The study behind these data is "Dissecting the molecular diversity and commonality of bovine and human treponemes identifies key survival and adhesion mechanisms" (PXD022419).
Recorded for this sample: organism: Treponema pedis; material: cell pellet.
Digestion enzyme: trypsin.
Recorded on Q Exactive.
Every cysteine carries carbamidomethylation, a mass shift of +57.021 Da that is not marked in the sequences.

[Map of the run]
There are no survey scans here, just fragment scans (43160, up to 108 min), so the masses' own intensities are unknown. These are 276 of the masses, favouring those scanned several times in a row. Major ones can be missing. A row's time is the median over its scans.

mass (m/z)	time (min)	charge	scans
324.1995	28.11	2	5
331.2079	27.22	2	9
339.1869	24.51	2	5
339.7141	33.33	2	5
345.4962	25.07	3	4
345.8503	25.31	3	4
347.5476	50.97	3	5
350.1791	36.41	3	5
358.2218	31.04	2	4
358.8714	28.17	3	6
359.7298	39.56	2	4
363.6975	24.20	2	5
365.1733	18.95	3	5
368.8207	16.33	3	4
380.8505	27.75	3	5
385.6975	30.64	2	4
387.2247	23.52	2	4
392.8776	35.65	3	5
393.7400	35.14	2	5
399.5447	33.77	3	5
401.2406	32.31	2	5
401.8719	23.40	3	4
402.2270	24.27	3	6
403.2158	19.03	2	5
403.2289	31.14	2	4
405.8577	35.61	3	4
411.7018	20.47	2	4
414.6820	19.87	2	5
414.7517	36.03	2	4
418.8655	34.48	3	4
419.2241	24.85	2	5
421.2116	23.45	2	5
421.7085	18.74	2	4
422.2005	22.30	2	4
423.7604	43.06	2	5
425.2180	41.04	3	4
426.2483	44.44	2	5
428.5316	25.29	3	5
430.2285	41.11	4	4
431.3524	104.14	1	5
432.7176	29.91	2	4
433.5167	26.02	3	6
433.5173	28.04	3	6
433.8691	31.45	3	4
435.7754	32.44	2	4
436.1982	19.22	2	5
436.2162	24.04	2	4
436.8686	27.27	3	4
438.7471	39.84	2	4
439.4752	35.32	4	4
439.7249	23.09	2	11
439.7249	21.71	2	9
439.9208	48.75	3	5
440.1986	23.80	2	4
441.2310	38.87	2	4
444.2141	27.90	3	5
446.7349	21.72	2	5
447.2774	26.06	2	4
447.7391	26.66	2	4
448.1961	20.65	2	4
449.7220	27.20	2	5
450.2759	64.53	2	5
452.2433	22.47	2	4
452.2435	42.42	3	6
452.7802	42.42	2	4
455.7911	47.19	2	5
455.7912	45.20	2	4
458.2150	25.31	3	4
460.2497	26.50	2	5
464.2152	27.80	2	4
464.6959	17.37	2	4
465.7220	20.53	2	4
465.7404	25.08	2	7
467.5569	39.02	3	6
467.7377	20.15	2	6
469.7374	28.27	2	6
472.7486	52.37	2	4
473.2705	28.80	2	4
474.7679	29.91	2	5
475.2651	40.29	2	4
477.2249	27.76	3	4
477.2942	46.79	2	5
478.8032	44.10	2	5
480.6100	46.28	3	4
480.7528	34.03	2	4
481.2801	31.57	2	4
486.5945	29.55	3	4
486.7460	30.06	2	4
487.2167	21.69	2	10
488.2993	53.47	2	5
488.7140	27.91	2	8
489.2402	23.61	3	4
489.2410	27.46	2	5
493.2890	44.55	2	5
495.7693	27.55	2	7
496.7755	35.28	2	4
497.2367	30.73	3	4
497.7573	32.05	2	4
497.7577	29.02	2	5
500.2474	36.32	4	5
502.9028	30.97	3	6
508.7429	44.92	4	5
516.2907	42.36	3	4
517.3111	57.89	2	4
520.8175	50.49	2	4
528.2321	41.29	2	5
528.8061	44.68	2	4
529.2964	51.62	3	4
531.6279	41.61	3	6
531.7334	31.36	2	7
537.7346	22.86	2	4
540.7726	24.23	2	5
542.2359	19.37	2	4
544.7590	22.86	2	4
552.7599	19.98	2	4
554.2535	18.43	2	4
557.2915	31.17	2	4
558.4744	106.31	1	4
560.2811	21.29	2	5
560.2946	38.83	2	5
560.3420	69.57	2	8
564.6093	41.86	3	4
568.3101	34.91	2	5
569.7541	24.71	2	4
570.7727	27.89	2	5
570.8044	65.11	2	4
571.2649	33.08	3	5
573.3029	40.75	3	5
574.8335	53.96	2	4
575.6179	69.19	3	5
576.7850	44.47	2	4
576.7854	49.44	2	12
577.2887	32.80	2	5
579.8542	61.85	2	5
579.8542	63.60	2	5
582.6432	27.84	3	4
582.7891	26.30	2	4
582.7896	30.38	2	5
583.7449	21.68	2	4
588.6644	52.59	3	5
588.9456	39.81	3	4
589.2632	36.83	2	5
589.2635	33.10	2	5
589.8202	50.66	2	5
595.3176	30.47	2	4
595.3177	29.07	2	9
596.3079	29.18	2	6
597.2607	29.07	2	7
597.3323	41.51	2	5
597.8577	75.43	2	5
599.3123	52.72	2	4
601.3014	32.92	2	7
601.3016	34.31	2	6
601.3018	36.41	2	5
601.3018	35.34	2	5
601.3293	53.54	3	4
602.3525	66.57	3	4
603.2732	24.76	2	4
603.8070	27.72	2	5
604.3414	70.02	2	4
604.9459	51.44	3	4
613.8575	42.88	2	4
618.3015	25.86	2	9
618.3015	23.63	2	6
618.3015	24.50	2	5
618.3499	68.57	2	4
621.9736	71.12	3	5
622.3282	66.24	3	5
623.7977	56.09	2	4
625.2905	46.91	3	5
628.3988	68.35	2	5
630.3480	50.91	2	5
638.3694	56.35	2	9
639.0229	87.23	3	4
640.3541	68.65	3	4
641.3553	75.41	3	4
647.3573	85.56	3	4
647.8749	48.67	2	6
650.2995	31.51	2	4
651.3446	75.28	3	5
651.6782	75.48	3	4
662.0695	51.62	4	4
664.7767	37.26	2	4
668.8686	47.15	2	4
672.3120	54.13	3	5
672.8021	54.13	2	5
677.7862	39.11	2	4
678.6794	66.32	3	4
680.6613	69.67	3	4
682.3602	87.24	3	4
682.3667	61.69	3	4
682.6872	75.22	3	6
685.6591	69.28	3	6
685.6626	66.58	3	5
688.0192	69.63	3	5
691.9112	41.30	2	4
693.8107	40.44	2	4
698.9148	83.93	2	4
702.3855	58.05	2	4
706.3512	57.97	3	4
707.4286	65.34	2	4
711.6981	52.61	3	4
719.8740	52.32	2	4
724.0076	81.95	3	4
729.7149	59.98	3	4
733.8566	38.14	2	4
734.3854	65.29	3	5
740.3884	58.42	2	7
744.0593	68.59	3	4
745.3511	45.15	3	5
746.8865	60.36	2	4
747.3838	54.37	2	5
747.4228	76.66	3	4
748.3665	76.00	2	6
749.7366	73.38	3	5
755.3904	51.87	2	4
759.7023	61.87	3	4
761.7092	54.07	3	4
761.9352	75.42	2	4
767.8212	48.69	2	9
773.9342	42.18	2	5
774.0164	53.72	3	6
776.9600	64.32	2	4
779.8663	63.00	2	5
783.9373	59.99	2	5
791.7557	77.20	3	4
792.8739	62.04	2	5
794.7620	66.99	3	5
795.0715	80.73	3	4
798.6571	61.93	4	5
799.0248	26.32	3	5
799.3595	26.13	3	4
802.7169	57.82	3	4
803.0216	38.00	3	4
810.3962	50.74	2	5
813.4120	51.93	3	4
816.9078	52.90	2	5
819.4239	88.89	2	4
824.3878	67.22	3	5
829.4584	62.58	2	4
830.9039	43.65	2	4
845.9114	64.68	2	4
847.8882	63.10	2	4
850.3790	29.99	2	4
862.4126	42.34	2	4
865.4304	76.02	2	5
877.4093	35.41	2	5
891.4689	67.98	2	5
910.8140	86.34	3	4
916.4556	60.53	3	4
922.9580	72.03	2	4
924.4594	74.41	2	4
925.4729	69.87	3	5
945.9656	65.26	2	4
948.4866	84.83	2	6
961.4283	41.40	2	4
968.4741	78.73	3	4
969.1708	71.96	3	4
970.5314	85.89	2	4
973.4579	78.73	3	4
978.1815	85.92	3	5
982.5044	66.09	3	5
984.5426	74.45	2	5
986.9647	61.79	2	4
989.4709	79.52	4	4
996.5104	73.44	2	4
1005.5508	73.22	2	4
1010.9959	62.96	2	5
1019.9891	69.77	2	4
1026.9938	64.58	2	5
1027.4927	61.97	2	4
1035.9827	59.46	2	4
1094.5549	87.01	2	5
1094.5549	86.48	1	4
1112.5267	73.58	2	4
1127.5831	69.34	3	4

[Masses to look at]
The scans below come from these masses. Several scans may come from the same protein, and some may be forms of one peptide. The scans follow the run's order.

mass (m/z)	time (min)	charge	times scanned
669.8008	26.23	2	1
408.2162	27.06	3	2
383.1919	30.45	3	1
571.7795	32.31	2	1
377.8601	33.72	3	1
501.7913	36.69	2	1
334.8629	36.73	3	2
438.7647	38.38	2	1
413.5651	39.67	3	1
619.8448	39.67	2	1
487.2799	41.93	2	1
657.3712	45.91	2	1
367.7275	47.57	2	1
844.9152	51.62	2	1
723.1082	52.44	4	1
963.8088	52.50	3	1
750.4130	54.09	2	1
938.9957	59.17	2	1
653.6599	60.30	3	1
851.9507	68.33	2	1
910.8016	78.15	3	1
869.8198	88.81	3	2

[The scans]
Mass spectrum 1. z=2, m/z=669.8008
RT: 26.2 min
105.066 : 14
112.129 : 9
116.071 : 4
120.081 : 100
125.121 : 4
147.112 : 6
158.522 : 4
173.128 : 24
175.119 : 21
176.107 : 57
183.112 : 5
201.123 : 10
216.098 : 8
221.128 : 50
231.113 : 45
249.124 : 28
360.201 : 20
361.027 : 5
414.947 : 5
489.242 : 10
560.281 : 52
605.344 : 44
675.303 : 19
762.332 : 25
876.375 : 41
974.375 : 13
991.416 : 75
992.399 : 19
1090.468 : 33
Top candidate: FTVDNSDAEANR
Confidence: confident
Annotated peaks:
immonium F	120.081
y9	991.416
y5	560.281
a2	221.128
b2-H2O	231.113
y8	876.375
y10	1090.468
b2	249.124
y7	762.332
internal-TV-CO	173.128
y1	175.119
y3	360.201
y6	675.303
y9-NH3	974.375
internal-TV	201.123
y4	489.242
internal-TV-H2O	183.112

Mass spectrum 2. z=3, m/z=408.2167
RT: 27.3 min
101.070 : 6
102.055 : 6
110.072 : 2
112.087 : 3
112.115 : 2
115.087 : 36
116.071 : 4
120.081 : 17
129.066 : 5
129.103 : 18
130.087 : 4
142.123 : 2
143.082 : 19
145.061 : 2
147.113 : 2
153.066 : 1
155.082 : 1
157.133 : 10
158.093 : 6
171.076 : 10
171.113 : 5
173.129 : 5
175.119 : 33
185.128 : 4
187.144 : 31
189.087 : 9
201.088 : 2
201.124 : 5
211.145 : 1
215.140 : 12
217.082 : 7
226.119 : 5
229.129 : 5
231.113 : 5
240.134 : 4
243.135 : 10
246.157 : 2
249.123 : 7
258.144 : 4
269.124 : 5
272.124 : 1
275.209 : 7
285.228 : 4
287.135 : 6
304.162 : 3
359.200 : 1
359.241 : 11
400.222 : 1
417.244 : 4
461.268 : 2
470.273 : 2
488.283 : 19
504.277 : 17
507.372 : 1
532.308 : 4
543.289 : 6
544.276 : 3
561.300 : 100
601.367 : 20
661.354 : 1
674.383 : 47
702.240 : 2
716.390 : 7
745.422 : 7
Top candidate: TIEFAEAADKK
Confidence: confident
Annotated peaks:
y10²⁺	561.300
a2	187.144
y1-H2O	129.103
immonium F	120.081
b2	215.140
y2	275.209
immonium E	102.055
y1-NH3	130.087
y5-NH3²⁺	258.144
y5	532.308
b5-H2O	544.276
y1	147.113
y4	461.268
y6	661.354
internal-AEA	272.124
Probable second peptide in the scan: AALGSLER [z=2] - b2 143.082, y1 175.119, y2 304.162, b5 400.222, y3 417.244, y4 504.277, y6 674.383, y7 745.422

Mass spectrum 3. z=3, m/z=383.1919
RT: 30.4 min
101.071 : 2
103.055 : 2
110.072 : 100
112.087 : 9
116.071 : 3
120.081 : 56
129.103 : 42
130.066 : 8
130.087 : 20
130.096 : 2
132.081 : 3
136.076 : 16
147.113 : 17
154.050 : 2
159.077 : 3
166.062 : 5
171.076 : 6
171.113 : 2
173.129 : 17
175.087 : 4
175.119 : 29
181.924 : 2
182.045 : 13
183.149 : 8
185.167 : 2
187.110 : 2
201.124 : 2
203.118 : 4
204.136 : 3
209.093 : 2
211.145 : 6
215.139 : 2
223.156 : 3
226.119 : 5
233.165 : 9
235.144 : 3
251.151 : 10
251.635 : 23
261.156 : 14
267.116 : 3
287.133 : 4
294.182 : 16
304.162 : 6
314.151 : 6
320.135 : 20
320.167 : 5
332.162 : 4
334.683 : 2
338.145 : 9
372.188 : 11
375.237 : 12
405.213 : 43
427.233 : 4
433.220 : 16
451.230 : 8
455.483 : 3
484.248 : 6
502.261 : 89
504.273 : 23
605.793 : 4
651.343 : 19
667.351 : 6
Top candidate: M(+15.99)FTLHPTER
Confidence: confident
Annotated peaks:
immonium H	110.072
y4	502.261
immonium F	120.081
y3	405.213
y1	175.119
y4²⁺	251.635
b6²⁺	372.188
internal-LH	251.151
immonium R-NH3	112.087
y4-H2O	484.248
y2	304.162
y5²⁺	320.167
b3-CH4SO	332.162
y7²⁺	427.233
y2-NH3	287.133
internal-LH-CO	223.156
a2	267.116
internal-TL	215.139

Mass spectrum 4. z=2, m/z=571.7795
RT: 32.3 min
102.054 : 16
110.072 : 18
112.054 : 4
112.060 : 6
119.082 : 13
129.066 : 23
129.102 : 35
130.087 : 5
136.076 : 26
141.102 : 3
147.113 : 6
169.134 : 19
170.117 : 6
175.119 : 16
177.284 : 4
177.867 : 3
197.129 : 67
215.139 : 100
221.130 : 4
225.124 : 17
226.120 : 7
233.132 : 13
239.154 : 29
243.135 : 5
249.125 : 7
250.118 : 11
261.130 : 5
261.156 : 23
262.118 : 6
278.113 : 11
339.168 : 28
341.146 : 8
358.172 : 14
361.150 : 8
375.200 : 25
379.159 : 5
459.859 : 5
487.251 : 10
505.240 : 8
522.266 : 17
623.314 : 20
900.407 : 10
Top candidate: EINYTFNNK
Confidence: confident
Annotated peaks:
a2	215.139
y1-H2O	129.102
b3-H2O	339.168
immonium Y	136.076
y3	375.200
y2	261.156
y5	623.314
b2-H2O	225.124
y4	522.266
a1	102.054
y3-NH3	358.172
internal-NY-CO	250.118
internal-NY	278.113
y7	900.407
internal-NYT-H2O	361.150
y4-NH3	505.240
internal-TF	249.125
internal-FN	262.118
y1	147.113
y1-NH3	130.087
internal-NYT	379.159
b2	243.135
internal-TF-CO	221.130

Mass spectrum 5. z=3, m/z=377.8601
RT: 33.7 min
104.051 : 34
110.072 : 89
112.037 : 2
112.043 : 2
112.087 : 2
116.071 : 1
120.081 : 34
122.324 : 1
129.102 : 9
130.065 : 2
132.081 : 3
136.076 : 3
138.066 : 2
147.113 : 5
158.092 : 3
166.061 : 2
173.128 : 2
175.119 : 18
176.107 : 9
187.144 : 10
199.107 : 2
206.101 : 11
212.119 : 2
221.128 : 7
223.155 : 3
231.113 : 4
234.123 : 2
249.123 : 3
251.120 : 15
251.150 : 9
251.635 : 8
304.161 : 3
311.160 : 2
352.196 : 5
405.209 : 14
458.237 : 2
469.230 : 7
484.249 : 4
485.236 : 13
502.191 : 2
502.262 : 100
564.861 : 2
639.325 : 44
Against scan 3, this peptide measures about 16.00 Da lighter. Recurring here: scan 3's y1, y2, y3, y4 and y4²⁺.
Top candidate: MFTLHPTER
Confidence: confident
Annotated peaks:
y4	502.262
immonium H	110.072
y5	639.325
immonium M	104.051
immonium F	120.081
y1	175.119
a2	251.120
y3	405.209
y4-NH3	485.236
internal-LH	251.150
y4²⁺	251.635
internal-FT-CO	221.128
internal-TLH	352.196
y4-H2O	484.249
internal-FT-H2O	231.113
internal-FT	249.123
y2	304.161
y1-NH3	158.092
internal-LH-CO	223.155
internal-PT	199.107
immonium R-NH3	112.087
y5-H2O²⁺	311.160

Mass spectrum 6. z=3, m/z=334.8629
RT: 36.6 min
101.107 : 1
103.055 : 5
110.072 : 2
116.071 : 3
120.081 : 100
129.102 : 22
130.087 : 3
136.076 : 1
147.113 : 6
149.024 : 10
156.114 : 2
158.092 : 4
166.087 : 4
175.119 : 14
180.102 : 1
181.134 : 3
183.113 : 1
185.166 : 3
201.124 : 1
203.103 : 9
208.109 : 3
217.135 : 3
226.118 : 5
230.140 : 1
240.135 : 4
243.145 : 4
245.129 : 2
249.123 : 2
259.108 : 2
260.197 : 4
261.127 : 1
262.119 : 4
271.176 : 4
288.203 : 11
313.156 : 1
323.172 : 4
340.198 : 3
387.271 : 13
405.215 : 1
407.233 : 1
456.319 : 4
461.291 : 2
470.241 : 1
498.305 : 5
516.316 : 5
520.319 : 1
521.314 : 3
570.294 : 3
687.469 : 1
Top candidate: KNPFEVIR
Confidence: confident
Annotated peaks:
immonium F	120.081
y1	175.119
y3	387.271
y2	288.203
y4	516.316
y4-H2O	498.305
b2-NH3	226.118
b3-NH3	323.172
y2-NH3	271.176
y1-NH3	158.092
b2	243.145
b3	340.198
internal-PF-CO	217.135
internal-PF	245.129
b4-NH3	470.241
a1	101.107

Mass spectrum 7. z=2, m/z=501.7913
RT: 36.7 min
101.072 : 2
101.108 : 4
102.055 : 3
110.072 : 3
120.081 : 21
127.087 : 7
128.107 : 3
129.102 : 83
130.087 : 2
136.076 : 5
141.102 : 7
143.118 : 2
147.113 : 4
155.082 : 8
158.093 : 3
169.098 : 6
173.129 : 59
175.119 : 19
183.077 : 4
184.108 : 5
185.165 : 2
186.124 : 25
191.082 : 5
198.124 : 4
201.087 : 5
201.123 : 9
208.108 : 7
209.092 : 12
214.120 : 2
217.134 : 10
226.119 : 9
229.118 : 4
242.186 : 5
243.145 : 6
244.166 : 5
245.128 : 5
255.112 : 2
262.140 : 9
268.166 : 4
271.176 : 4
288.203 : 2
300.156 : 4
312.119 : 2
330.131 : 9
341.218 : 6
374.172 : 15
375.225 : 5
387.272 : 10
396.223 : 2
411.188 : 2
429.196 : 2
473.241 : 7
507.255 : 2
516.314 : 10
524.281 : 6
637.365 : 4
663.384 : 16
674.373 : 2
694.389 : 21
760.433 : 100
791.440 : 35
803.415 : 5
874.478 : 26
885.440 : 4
The same neutral mass as scan 6, in a different charge state and at about the same time. Recurring here: that scan's b2, y1, y2, y3 and y4.
Top candidate: KNPFEVIR
Confidence: confident
Annotated peaks:
y6	760.433
y7	874.478
immonium F	120.081
y1	175.119
y5	663.384
internal-PFE	374.172
y4	516.314
y3	387.272
b2-NH3	226.119
internal-PFEV	473.241
b2	243.145
y2-NH3	271.176
a1	101.108
y1-NH3	158.093
immonium E	102.055
y2	288.203

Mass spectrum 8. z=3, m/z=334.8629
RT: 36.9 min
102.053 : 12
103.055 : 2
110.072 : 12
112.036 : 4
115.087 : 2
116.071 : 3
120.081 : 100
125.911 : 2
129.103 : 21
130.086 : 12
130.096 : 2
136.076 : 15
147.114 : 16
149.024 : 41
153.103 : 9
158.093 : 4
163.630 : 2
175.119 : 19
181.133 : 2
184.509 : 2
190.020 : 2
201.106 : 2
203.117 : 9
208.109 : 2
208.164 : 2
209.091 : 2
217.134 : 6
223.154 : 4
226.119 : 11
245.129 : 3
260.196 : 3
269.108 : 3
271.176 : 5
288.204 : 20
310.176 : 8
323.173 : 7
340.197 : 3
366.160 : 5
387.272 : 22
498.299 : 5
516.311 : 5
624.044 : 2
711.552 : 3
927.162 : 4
The same precursor as scan 6 and at about the same time. Recurring here: that scan's b3, y1, y2, y3 and y4.
Top candidate: KNPFEVIR
Confidence: confident
Annotated peaks:
immonium F	120.081
y3	387.272
y2	288.204
y1	175.119
immonium E	102.053
b2-NH3	226.119
b3-NH3	323.173
internal-PF-CO	217.134
y4-H2O	498.299
y2-NH3	271.176
y4	516.311
y1-NH3	158.093
b3	340.197
internal-PF	245.129

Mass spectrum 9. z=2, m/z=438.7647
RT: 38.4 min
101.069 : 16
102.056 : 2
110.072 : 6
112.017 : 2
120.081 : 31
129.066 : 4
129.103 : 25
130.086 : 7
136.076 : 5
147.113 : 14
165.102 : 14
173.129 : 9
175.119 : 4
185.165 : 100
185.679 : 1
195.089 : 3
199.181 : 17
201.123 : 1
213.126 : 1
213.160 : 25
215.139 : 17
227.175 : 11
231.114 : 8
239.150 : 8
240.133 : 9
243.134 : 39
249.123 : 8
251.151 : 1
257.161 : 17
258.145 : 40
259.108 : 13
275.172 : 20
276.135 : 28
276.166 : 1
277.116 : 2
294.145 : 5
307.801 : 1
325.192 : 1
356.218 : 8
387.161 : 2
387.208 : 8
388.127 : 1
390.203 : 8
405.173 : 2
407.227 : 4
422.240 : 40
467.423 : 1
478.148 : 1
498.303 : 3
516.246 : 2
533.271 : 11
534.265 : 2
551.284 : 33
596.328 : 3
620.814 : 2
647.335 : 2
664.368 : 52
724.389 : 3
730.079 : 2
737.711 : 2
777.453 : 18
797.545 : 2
Top candidate: VLIEFQK
Confidence: confident
Annotated peaks:
a2	185.165
y5	664.368
y2-NH3	258.145
y3	422.240
internal-IE	243.134
y4	551.284
immonium F	120.081
internal-FQ	276.135
y1-H2O	129.103
b2	213.160
y2	275.172
y6	777.453
internal-IE-CO	215.139
internal-LI-CO	199.181
y2-H2O	257.161
y1	147.113
y4-H2O	533.271
internal-LI	227.175
internal-IEF	390.203
internal-LIE	356.218
y1-NH3	130.086
immonium E	102.056
y5-NH3	647.335

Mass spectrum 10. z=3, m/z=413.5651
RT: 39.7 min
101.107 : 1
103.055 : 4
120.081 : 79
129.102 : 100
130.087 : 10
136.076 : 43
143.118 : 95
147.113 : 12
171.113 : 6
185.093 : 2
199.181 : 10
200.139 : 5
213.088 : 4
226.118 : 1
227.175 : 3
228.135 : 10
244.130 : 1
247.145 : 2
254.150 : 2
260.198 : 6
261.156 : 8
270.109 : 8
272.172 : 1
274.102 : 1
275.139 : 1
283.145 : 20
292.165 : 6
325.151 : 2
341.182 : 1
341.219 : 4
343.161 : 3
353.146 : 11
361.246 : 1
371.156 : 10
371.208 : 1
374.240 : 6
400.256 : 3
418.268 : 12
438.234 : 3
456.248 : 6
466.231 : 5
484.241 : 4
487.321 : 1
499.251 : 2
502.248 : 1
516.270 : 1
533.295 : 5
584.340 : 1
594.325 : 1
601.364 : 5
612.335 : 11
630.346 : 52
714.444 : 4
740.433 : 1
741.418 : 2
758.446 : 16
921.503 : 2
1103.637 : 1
Top candidate: GIFYKPDGTLK
Confidence: confident
Annotated peaks:
y1-H2O	129.102
a2	143.118
immonium F	120.081
y6	630.346
immonium Y	136.076
y7	758.446
y1	147.113
y4	418.268
y6-H2O	612.335
y1-NH3	130.087
internal-PDGT	371.156
internal-PDG	270.109
internal-YK	292.165
y2	260.198
b2	171.113
y5	533.295
internal-PDGTL	484.241
internal-PD	213.088
y4-H2O	400.256
internal-PD-CO	185.093
y7-NH3	741.418
y8	921.503
y7-NH3²⁺	371.208
internal-KPD	341.182
immonium K	101.107
y5-NH3	516.270
internal-DGT	274.102
y7-H2O	740.433
y3	361.246

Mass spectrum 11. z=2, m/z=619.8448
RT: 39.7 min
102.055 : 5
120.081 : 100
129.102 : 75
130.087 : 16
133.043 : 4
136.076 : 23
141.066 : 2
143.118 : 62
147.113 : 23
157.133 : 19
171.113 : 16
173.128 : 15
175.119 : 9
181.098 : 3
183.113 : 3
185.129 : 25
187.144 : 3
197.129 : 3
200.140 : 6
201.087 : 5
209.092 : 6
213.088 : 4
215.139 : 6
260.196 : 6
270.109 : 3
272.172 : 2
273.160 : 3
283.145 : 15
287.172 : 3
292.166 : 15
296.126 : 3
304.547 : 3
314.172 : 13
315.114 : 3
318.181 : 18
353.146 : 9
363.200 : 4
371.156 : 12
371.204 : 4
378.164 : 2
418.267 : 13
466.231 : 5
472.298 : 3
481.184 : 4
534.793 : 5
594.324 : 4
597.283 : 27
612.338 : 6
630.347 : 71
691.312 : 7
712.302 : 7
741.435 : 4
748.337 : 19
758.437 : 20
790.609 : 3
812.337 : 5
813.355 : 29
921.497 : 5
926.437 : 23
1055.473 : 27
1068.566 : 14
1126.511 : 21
The same neutral mass as scan 10, in a different charge state and at about the same time. Recurring here: scan 10's b2, y1, y2, y4, y6, y7 and y8.
Top candidate: GIFYKPDGTLK
Confidence: confident
Annotated peaks:
immonium F	120.081
y1-H2O	129.102
y6	630.347
a2	143.118
y1	147.113
immonium Y	136.076
y7	758.437
b3	318.181
b2	171.113
y1-NH3	130.087
internal-YK	292.166
y9	1068.566
y4	418.267
internal-PDGT	371.156
y2	260.196
internal-TL	215.139
y6-H2O	612.338
y8	921.497
y9²⁺	534.793
y7-NH3²⁺	371.204
internal-PD	213.088
internal-TL-H2O	197.129
internal-TL-CO	187.144
internal-PDG	270.109
Probable second peptide in the scan: IAELTDVCYR [z=2] - y1 175.119, b2 185.129, b3 314.172, y4 597.283, y6 813.355, y7 926.437

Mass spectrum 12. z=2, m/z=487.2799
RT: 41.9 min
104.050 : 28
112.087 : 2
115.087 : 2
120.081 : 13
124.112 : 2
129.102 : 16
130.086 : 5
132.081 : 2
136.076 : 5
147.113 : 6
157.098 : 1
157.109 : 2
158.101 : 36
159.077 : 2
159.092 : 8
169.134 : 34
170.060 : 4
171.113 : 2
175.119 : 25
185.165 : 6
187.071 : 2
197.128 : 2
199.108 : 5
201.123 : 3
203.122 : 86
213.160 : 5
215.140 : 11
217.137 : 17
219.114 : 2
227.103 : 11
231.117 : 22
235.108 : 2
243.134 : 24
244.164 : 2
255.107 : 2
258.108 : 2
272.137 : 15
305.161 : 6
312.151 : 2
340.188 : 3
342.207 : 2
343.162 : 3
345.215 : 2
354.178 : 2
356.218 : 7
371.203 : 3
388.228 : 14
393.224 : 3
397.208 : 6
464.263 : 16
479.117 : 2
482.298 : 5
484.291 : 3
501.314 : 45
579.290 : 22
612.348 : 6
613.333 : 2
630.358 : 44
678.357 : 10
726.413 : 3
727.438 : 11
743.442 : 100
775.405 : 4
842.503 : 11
Top candidate: MVLEIVNR
Confidence: confident
Annotated peaks:
y6	743.442
a2	203.122
y4	501.314
y5	630.358
y1	175.119
internal-LE	243.134
b2	231.117
y2-NH3	272.137
y3	388.228
y7	842.503
internal-LE-CO	215.140
internal-LEI	356.218
internal-VL-CO	185.165
y5-H2O	612.348
internal-VL	213.160
y3-NH3	371.203
y6-NH3	726.413
y4-NH3	484.291
immonium R-NH3	112.087
y5-NH3	613.333
y1-H2O	157.109

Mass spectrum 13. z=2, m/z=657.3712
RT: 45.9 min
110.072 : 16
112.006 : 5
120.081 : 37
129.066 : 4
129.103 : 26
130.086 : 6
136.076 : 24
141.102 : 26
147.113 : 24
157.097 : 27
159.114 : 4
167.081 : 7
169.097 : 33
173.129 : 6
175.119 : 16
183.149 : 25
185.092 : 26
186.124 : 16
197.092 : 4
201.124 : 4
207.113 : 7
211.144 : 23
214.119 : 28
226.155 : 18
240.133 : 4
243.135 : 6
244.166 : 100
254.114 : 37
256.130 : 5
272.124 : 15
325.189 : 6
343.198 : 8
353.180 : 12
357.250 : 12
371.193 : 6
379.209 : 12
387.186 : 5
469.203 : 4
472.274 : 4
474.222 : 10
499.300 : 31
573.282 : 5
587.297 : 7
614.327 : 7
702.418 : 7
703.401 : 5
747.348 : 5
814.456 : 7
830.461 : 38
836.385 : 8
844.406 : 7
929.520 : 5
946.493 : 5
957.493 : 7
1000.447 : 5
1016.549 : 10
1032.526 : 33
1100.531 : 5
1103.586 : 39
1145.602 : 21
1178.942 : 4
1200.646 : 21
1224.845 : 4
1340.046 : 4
Top candidate: IPSSVSSLADIPK
Confidence: confident
Annotated peaks:
y2	244.166
y11	1103.586
y8	830.461
internal-PSS-H2O	254.114
y1-H2O	129.103
a2	183.149
y1	147.113
b2	211.144
y12	1200.646
y2-H2O	226.155
internal-PSS	272.124
y3	357.250
y10	1016.549
b10	957.493
y1-NH3	130.086
internal-PSSV	371.193
y9	929.520
internal-SLAD	387.186
y4	472.274

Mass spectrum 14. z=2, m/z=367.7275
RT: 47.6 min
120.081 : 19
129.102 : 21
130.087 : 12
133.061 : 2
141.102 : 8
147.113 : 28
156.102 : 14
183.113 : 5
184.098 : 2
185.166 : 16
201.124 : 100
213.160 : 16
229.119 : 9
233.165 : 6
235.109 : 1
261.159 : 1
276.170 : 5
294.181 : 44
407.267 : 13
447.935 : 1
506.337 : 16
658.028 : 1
Top candidate: no reliable match

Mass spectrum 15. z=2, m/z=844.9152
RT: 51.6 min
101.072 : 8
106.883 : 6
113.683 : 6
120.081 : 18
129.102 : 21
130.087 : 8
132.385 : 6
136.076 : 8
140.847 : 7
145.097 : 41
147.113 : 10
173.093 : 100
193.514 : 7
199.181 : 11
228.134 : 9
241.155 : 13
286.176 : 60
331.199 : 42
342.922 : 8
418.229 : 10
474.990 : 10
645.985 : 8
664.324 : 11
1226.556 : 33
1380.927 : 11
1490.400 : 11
Top candidate: TALLSNVDFM(+15.99)YSPSK
Confidence: fairly confident
Annotated peaks:
b2	173.093
b3	286.176
y3	331.199
a2	145.097
y1-H2O	129.102
immonium F	120.081
y4	418.229
y1	147.113
immonium Y	136.076
y1-NH3	130.087

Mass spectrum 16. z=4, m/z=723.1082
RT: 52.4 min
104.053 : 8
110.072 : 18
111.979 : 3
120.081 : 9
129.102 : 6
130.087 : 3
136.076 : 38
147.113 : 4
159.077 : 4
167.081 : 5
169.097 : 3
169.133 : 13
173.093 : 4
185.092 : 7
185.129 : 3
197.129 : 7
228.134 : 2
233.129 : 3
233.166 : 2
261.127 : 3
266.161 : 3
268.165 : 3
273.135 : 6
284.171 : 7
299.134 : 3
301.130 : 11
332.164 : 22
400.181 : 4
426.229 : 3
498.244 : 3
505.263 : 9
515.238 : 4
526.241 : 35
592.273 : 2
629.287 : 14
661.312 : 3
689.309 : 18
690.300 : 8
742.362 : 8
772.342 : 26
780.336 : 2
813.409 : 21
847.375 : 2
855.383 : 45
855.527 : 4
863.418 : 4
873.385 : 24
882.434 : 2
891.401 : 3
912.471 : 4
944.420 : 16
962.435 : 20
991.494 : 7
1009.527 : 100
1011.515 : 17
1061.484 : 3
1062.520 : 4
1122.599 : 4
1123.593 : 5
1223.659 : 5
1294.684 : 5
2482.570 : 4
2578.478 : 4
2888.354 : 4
Top candidate: HYGPAYTTAVGTMSSAATLPVALNCAHK
Confidence: confident
Annotated peaks:
y9	1009.527
immonium Y	136.076
b5	526.241
b7-H2O	772.342
b8-H2O	873.385
y7	813.409
b9	962.435
b6	689.309
immonium H	110.072
b9-H2O	944.420
y5	629.287
internal-PV-CO	169.133
b2	301.130
y9²⁺	505.263
immonium M	104.053
y6	742.362
internal-PV	197.129
y20-NH3²⁺	991.494
y2	284.171
a2	273.135
y1-H2O	129.102
y11	1223.659
y12	1294.684
y10	1122.599
y8	912.471
y4	515.238
internal-GT	159.077
internal-TA	173.093
y1	147.113
internal-PVA	268.165
b8	891.401
internal-PA	169.097
internal-AL	185.129
a6	661.312
a5	498.244
y2-H2O	266.161
y1-NH3	130.087
internal-LN	228.134

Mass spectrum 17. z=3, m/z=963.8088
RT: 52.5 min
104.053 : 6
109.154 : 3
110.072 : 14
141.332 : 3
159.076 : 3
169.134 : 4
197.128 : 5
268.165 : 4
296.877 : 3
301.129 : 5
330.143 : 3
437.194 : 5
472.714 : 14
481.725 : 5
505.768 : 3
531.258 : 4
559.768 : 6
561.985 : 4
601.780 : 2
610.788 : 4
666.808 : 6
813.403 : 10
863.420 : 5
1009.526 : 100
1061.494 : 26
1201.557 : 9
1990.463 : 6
Same neutral mass as scan 16, in a different charge state and at about the same time. The peaks in common include that scan's b2, y7 and y9.
Top candidate: HYGPAYTTAVGTMSSAATLPVALNCAHK
Confidence: tentative
Annotated peaks:
y9	1009.526
b10	1061.494
immonium H	110.072
b9-H2O²⁺	472.714
y7	813.403
b12-H2O	1201.557
immonium M	104.053
b11²⁺	559.768
b13-H2O²⁺	666.808
b2	301.129
b4-H2O	437.194
internal-PV	197.128
b9²⁺	481.725
internal-PV-CO	169.134
internal-PVA	268.165
b10²⁺	531.258
internal-GT	159.076

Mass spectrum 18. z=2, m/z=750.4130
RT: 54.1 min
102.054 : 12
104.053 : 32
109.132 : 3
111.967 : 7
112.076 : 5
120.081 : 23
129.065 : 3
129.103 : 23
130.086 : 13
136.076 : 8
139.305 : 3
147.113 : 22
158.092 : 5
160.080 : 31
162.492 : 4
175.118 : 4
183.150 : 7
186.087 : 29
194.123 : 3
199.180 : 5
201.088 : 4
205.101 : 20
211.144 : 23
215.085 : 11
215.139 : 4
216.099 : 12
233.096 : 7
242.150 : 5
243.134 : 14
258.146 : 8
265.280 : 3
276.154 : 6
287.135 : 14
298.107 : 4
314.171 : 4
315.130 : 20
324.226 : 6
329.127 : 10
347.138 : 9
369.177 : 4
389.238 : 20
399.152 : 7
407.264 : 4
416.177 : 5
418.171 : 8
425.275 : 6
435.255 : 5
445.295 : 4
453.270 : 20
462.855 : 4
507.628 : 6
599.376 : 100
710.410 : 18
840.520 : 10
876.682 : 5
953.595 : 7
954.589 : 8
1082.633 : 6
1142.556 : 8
Top candidate: MTNAEILQPLLEK
Confidence: confident
Annotated peaks:
y5	599.376
immonium M	104.053
internal-NA	186.087
internal-PL	211.144
y1-H2O	129.103
y1	147.113
a2	205.101
internal-NAE	315.130
internal-PLLE	453.270
y3	389.238
y6-NH3	710.410
internal-EI	243.134
internal-TNA	287.135
y1-NH3	130.086
internal-TN	216.099
immonium E	102.054
b2-H2O	215.085
y7	840.520
b3-H2O	329.127
b3	347.138
b4	418.171
y2-H2O	258.146
y8	953.595
b2	233.096
internal-PL-CO	183.150
internal-PLL	324.226
y9	1082.633
y2	276.154
internal-NA-CO	158.092
internal-LQ	242.150
internal-TNAE	416.177
internal-EI-CO	215.139
internal-AE	201.088
internal-AEI	314.171

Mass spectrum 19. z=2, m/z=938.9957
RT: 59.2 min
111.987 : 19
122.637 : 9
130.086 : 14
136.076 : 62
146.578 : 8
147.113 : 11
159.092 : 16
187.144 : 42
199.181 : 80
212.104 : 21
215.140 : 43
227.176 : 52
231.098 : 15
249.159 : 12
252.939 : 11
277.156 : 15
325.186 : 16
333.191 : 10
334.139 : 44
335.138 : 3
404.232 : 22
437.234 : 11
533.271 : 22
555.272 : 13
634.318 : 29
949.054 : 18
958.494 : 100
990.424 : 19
Top candidate: LLTSYLNNPNLTEAWK
Confidence: fairly confident
Annotated peaks:
y8	958.494
a2	199.181
immonium Y	136.076
b2	227.176
internal-LT	215.140
internal-LT-CO	187.144
y5	634.318
y4	533.271
y3	404.232
internal-NP	212.104
internal-PNL	325.186
immonium W	159.092
internal-YL	277.156
internal-TE	231.098
y1-NH3	130.086
internal-YL-CO	249.159
y1	147.113
y2	333.191

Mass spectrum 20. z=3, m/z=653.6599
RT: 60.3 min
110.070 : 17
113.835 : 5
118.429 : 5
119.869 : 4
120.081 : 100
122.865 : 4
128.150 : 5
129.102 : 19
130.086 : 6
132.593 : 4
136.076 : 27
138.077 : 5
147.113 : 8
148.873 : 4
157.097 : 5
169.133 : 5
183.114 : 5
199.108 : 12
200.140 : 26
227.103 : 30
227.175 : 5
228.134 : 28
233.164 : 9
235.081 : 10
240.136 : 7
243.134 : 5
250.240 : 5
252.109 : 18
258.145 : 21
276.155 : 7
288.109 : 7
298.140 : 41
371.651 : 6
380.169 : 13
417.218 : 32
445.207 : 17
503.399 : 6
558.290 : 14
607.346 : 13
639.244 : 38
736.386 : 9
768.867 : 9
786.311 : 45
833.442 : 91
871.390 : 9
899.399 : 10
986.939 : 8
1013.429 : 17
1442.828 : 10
Top candidate: NHQGSDFLNLPEAFLEK
Confidence: confident
Annotated peaks:
immonium F	120.081
y7	833.442
b7	786.311
internal-PEA	298.140
b6	639.244
y7²⁺	417.218
internal-PE	227.103
internal-LN	228.134
internal-LN-CO	200.140
y2-H2O	258.145
y1-H2O	129.102
b2	252.109
internal-PEAF	445.207
immonium H	110.070
b9	1013.429
internal-PEAFL	558.290
b3	380.169
y5	607.346
internal-PE-CO	199.108
b2-NH3	235.081
b8	899.399
y6	736.386
y1	147.113
y2	276.155
y1-NH3	130.086
internal-LE	243.134

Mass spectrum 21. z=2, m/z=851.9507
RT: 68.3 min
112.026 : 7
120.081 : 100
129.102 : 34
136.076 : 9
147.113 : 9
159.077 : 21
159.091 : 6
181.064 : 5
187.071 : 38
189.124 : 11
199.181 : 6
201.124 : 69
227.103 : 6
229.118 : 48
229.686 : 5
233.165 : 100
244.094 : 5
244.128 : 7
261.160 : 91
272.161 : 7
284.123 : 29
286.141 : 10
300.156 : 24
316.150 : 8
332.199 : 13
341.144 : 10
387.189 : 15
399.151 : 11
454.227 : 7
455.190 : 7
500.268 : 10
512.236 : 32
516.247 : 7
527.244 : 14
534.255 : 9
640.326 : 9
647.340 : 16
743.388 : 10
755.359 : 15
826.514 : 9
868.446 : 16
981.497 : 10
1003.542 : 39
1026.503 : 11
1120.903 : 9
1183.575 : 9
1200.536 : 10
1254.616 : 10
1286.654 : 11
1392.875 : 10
Top candidate: LFASDLLKDPADIDIG
Confidence: fairly confident
Annotated peaks:
immonium F	120.081
a2	233.165
b2	261.160
internal-DL-CO	201.124
internal-DL	229.118
b9	1003.542
internal-AD	187.071
internal-PADID	512.236
internal-DPA	284.123
internal-ADI	300.156
internal-AS	159.077
b6	647.340
internal-ASDL	387.189
b3	332.199
internal-DPAD	399.151
b12	1286.654
y2	189.124
y3-H2O	286.141
b5	534.255
internal-SDL	316.150
internal-KD	244.128
b5-H2O	516.247

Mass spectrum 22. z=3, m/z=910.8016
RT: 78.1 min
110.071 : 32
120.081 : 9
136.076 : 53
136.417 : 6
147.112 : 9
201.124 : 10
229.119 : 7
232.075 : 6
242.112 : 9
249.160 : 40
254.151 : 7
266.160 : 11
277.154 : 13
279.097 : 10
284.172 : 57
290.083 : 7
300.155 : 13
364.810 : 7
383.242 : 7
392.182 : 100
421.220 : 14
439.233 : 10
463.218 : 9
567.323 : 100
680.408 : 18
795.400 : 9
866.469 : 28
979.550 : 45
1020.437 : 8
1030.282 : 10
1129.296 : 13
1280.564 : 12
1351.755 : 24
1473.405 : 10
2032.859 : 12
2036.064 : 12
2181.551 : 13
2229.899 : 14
Top candidate: LYDIACEGMNLVTASILADIPSVHK
Confidence: fairly confident
Annotated peaks:
b3	392.182
y5	567.323
y2	284.172
immonium Y	136.076
y9	979.550
a2	249.160
immonium H	110.071
y8	866.469
y13	1351.755
y6	680.408
internal-PSVH	421.220
internal-DIA	300.155
b2	277.154
b11	1280.564
y2-H2O	266.160
internal-YD	279.097
internal-VT	201.124
internal-YDIA	463.218
y1	147.112
internal-DI	229.119
y3	383.242
internal-CE	290.083
internal-AC	232.075

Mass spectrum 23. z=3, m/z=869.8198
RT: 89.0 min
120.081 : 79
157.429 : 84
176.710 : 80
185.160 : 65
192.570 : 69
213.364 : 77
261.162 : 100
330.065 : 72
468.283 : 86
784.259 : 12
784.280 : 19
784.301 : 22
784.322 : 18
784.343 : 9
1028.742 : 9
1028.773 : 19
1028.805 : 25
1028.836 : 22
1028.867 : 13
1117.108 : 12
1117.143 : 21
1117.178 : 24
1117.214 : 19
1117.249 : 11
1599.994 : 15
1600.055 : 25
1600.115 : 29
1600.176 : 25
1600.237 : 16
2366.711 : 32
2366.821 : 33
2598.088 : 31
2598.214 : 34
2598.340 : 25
Top candidate: no peptide assigned

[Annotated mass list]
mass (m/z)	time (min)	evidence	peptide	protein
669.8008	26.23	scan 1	FTVDNSDAEANR	Transglutaminase-like domain-containing protein (S5ZZX4)
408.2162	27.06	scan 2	TIEFAEAADKK	Uncharacterized protein (S5ZX02)
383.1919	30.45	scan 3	M(+15.99)FTLHPTER	Uncharacterized protein (S5ZX02)
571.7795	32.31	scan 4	EINYTFNNK	Transglutaminase-like domain-containing protein (S5ZZX4)
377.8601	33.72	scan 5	MFTLHPTER	Uncharacterized protein (S5ZX02)
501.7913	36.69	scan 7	KNPFEVIR	gltP
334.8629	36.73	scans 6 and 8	KNPFEVIR	gltP
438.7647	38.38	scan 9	VLIEFQK	gltP
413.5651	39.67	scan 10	GIFYKPDGTLK	gltP
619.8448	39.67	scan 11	GIFYKPDGTLK	gltP
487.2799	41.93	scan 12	MVLEIVNR	gltP
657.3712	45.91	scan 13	IPSSVSSLADIPK	gltP
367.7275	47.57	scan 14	unknown	-
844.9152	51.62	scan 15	TALLSNVDFM(+15.99)YSPSK	Transglutaminase-like domain-containing protein (S5ZZX4)
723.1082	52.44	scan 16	HYGPAYTTAVGTMSSAATLPVALNCAHK	gltP
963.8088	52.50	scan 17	HYGPAYTTAVGTMSSAATLPVALNCAHK (uncertain)	gltP, if the peptide is right
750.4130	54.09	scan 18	MTNAEILQPLLEK	Uncharacterized protein (S5ZX02)
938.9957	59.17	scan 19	LLTSYLNNPNLTEAWK	Transglutaminase-like domain-containing protein (S5ZZX4)
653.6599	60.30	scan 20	NHQGSDFLNLPEAFLEK	Transglutaminase-like domain-containing protein (S5ZZX4)
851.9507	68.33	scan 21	LFASDLLKDPADIDIG	Uncharacterized protein (S5ZX02)
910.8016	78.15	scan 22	LYDIACEGMNLVTASILADIPSVHK	Uncharacterized protein (S5ZX02)
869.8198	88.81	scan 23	unknown	-

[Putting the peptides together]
- Scans 1, 4, 15, 19 and 20: 5 peptides of Transglutaminase-like domain-containing protein (TPE_1438, S5ZZX4, Treponema pedis). These scans cover residues 107-121, 194-202, 206-217, 226-241 and 293-309 of its 403 residues.
- Scans 2, 3, 5, 18, 21 and 22: 5 peptides of Uncharacterized protein (TPE_2503, S5ZX02, Treponema pedis). These scans cover residues 1-13, 19-54, 78-86 and 164-179 of its 179 residues.
- Scans 6, 7, 8, 9, 10, 11, 12, 13 and 16: 6 peptides of DAACS family dicarboxylate/amino acid:sodium(Na+) or proton (H+) symporter (gltP, S6A8F7, Treponema pedis). These scans cover residues 104-116, 154-168, 226-261 and 381-391 of its 394 residues. Scan 17 may belong here too.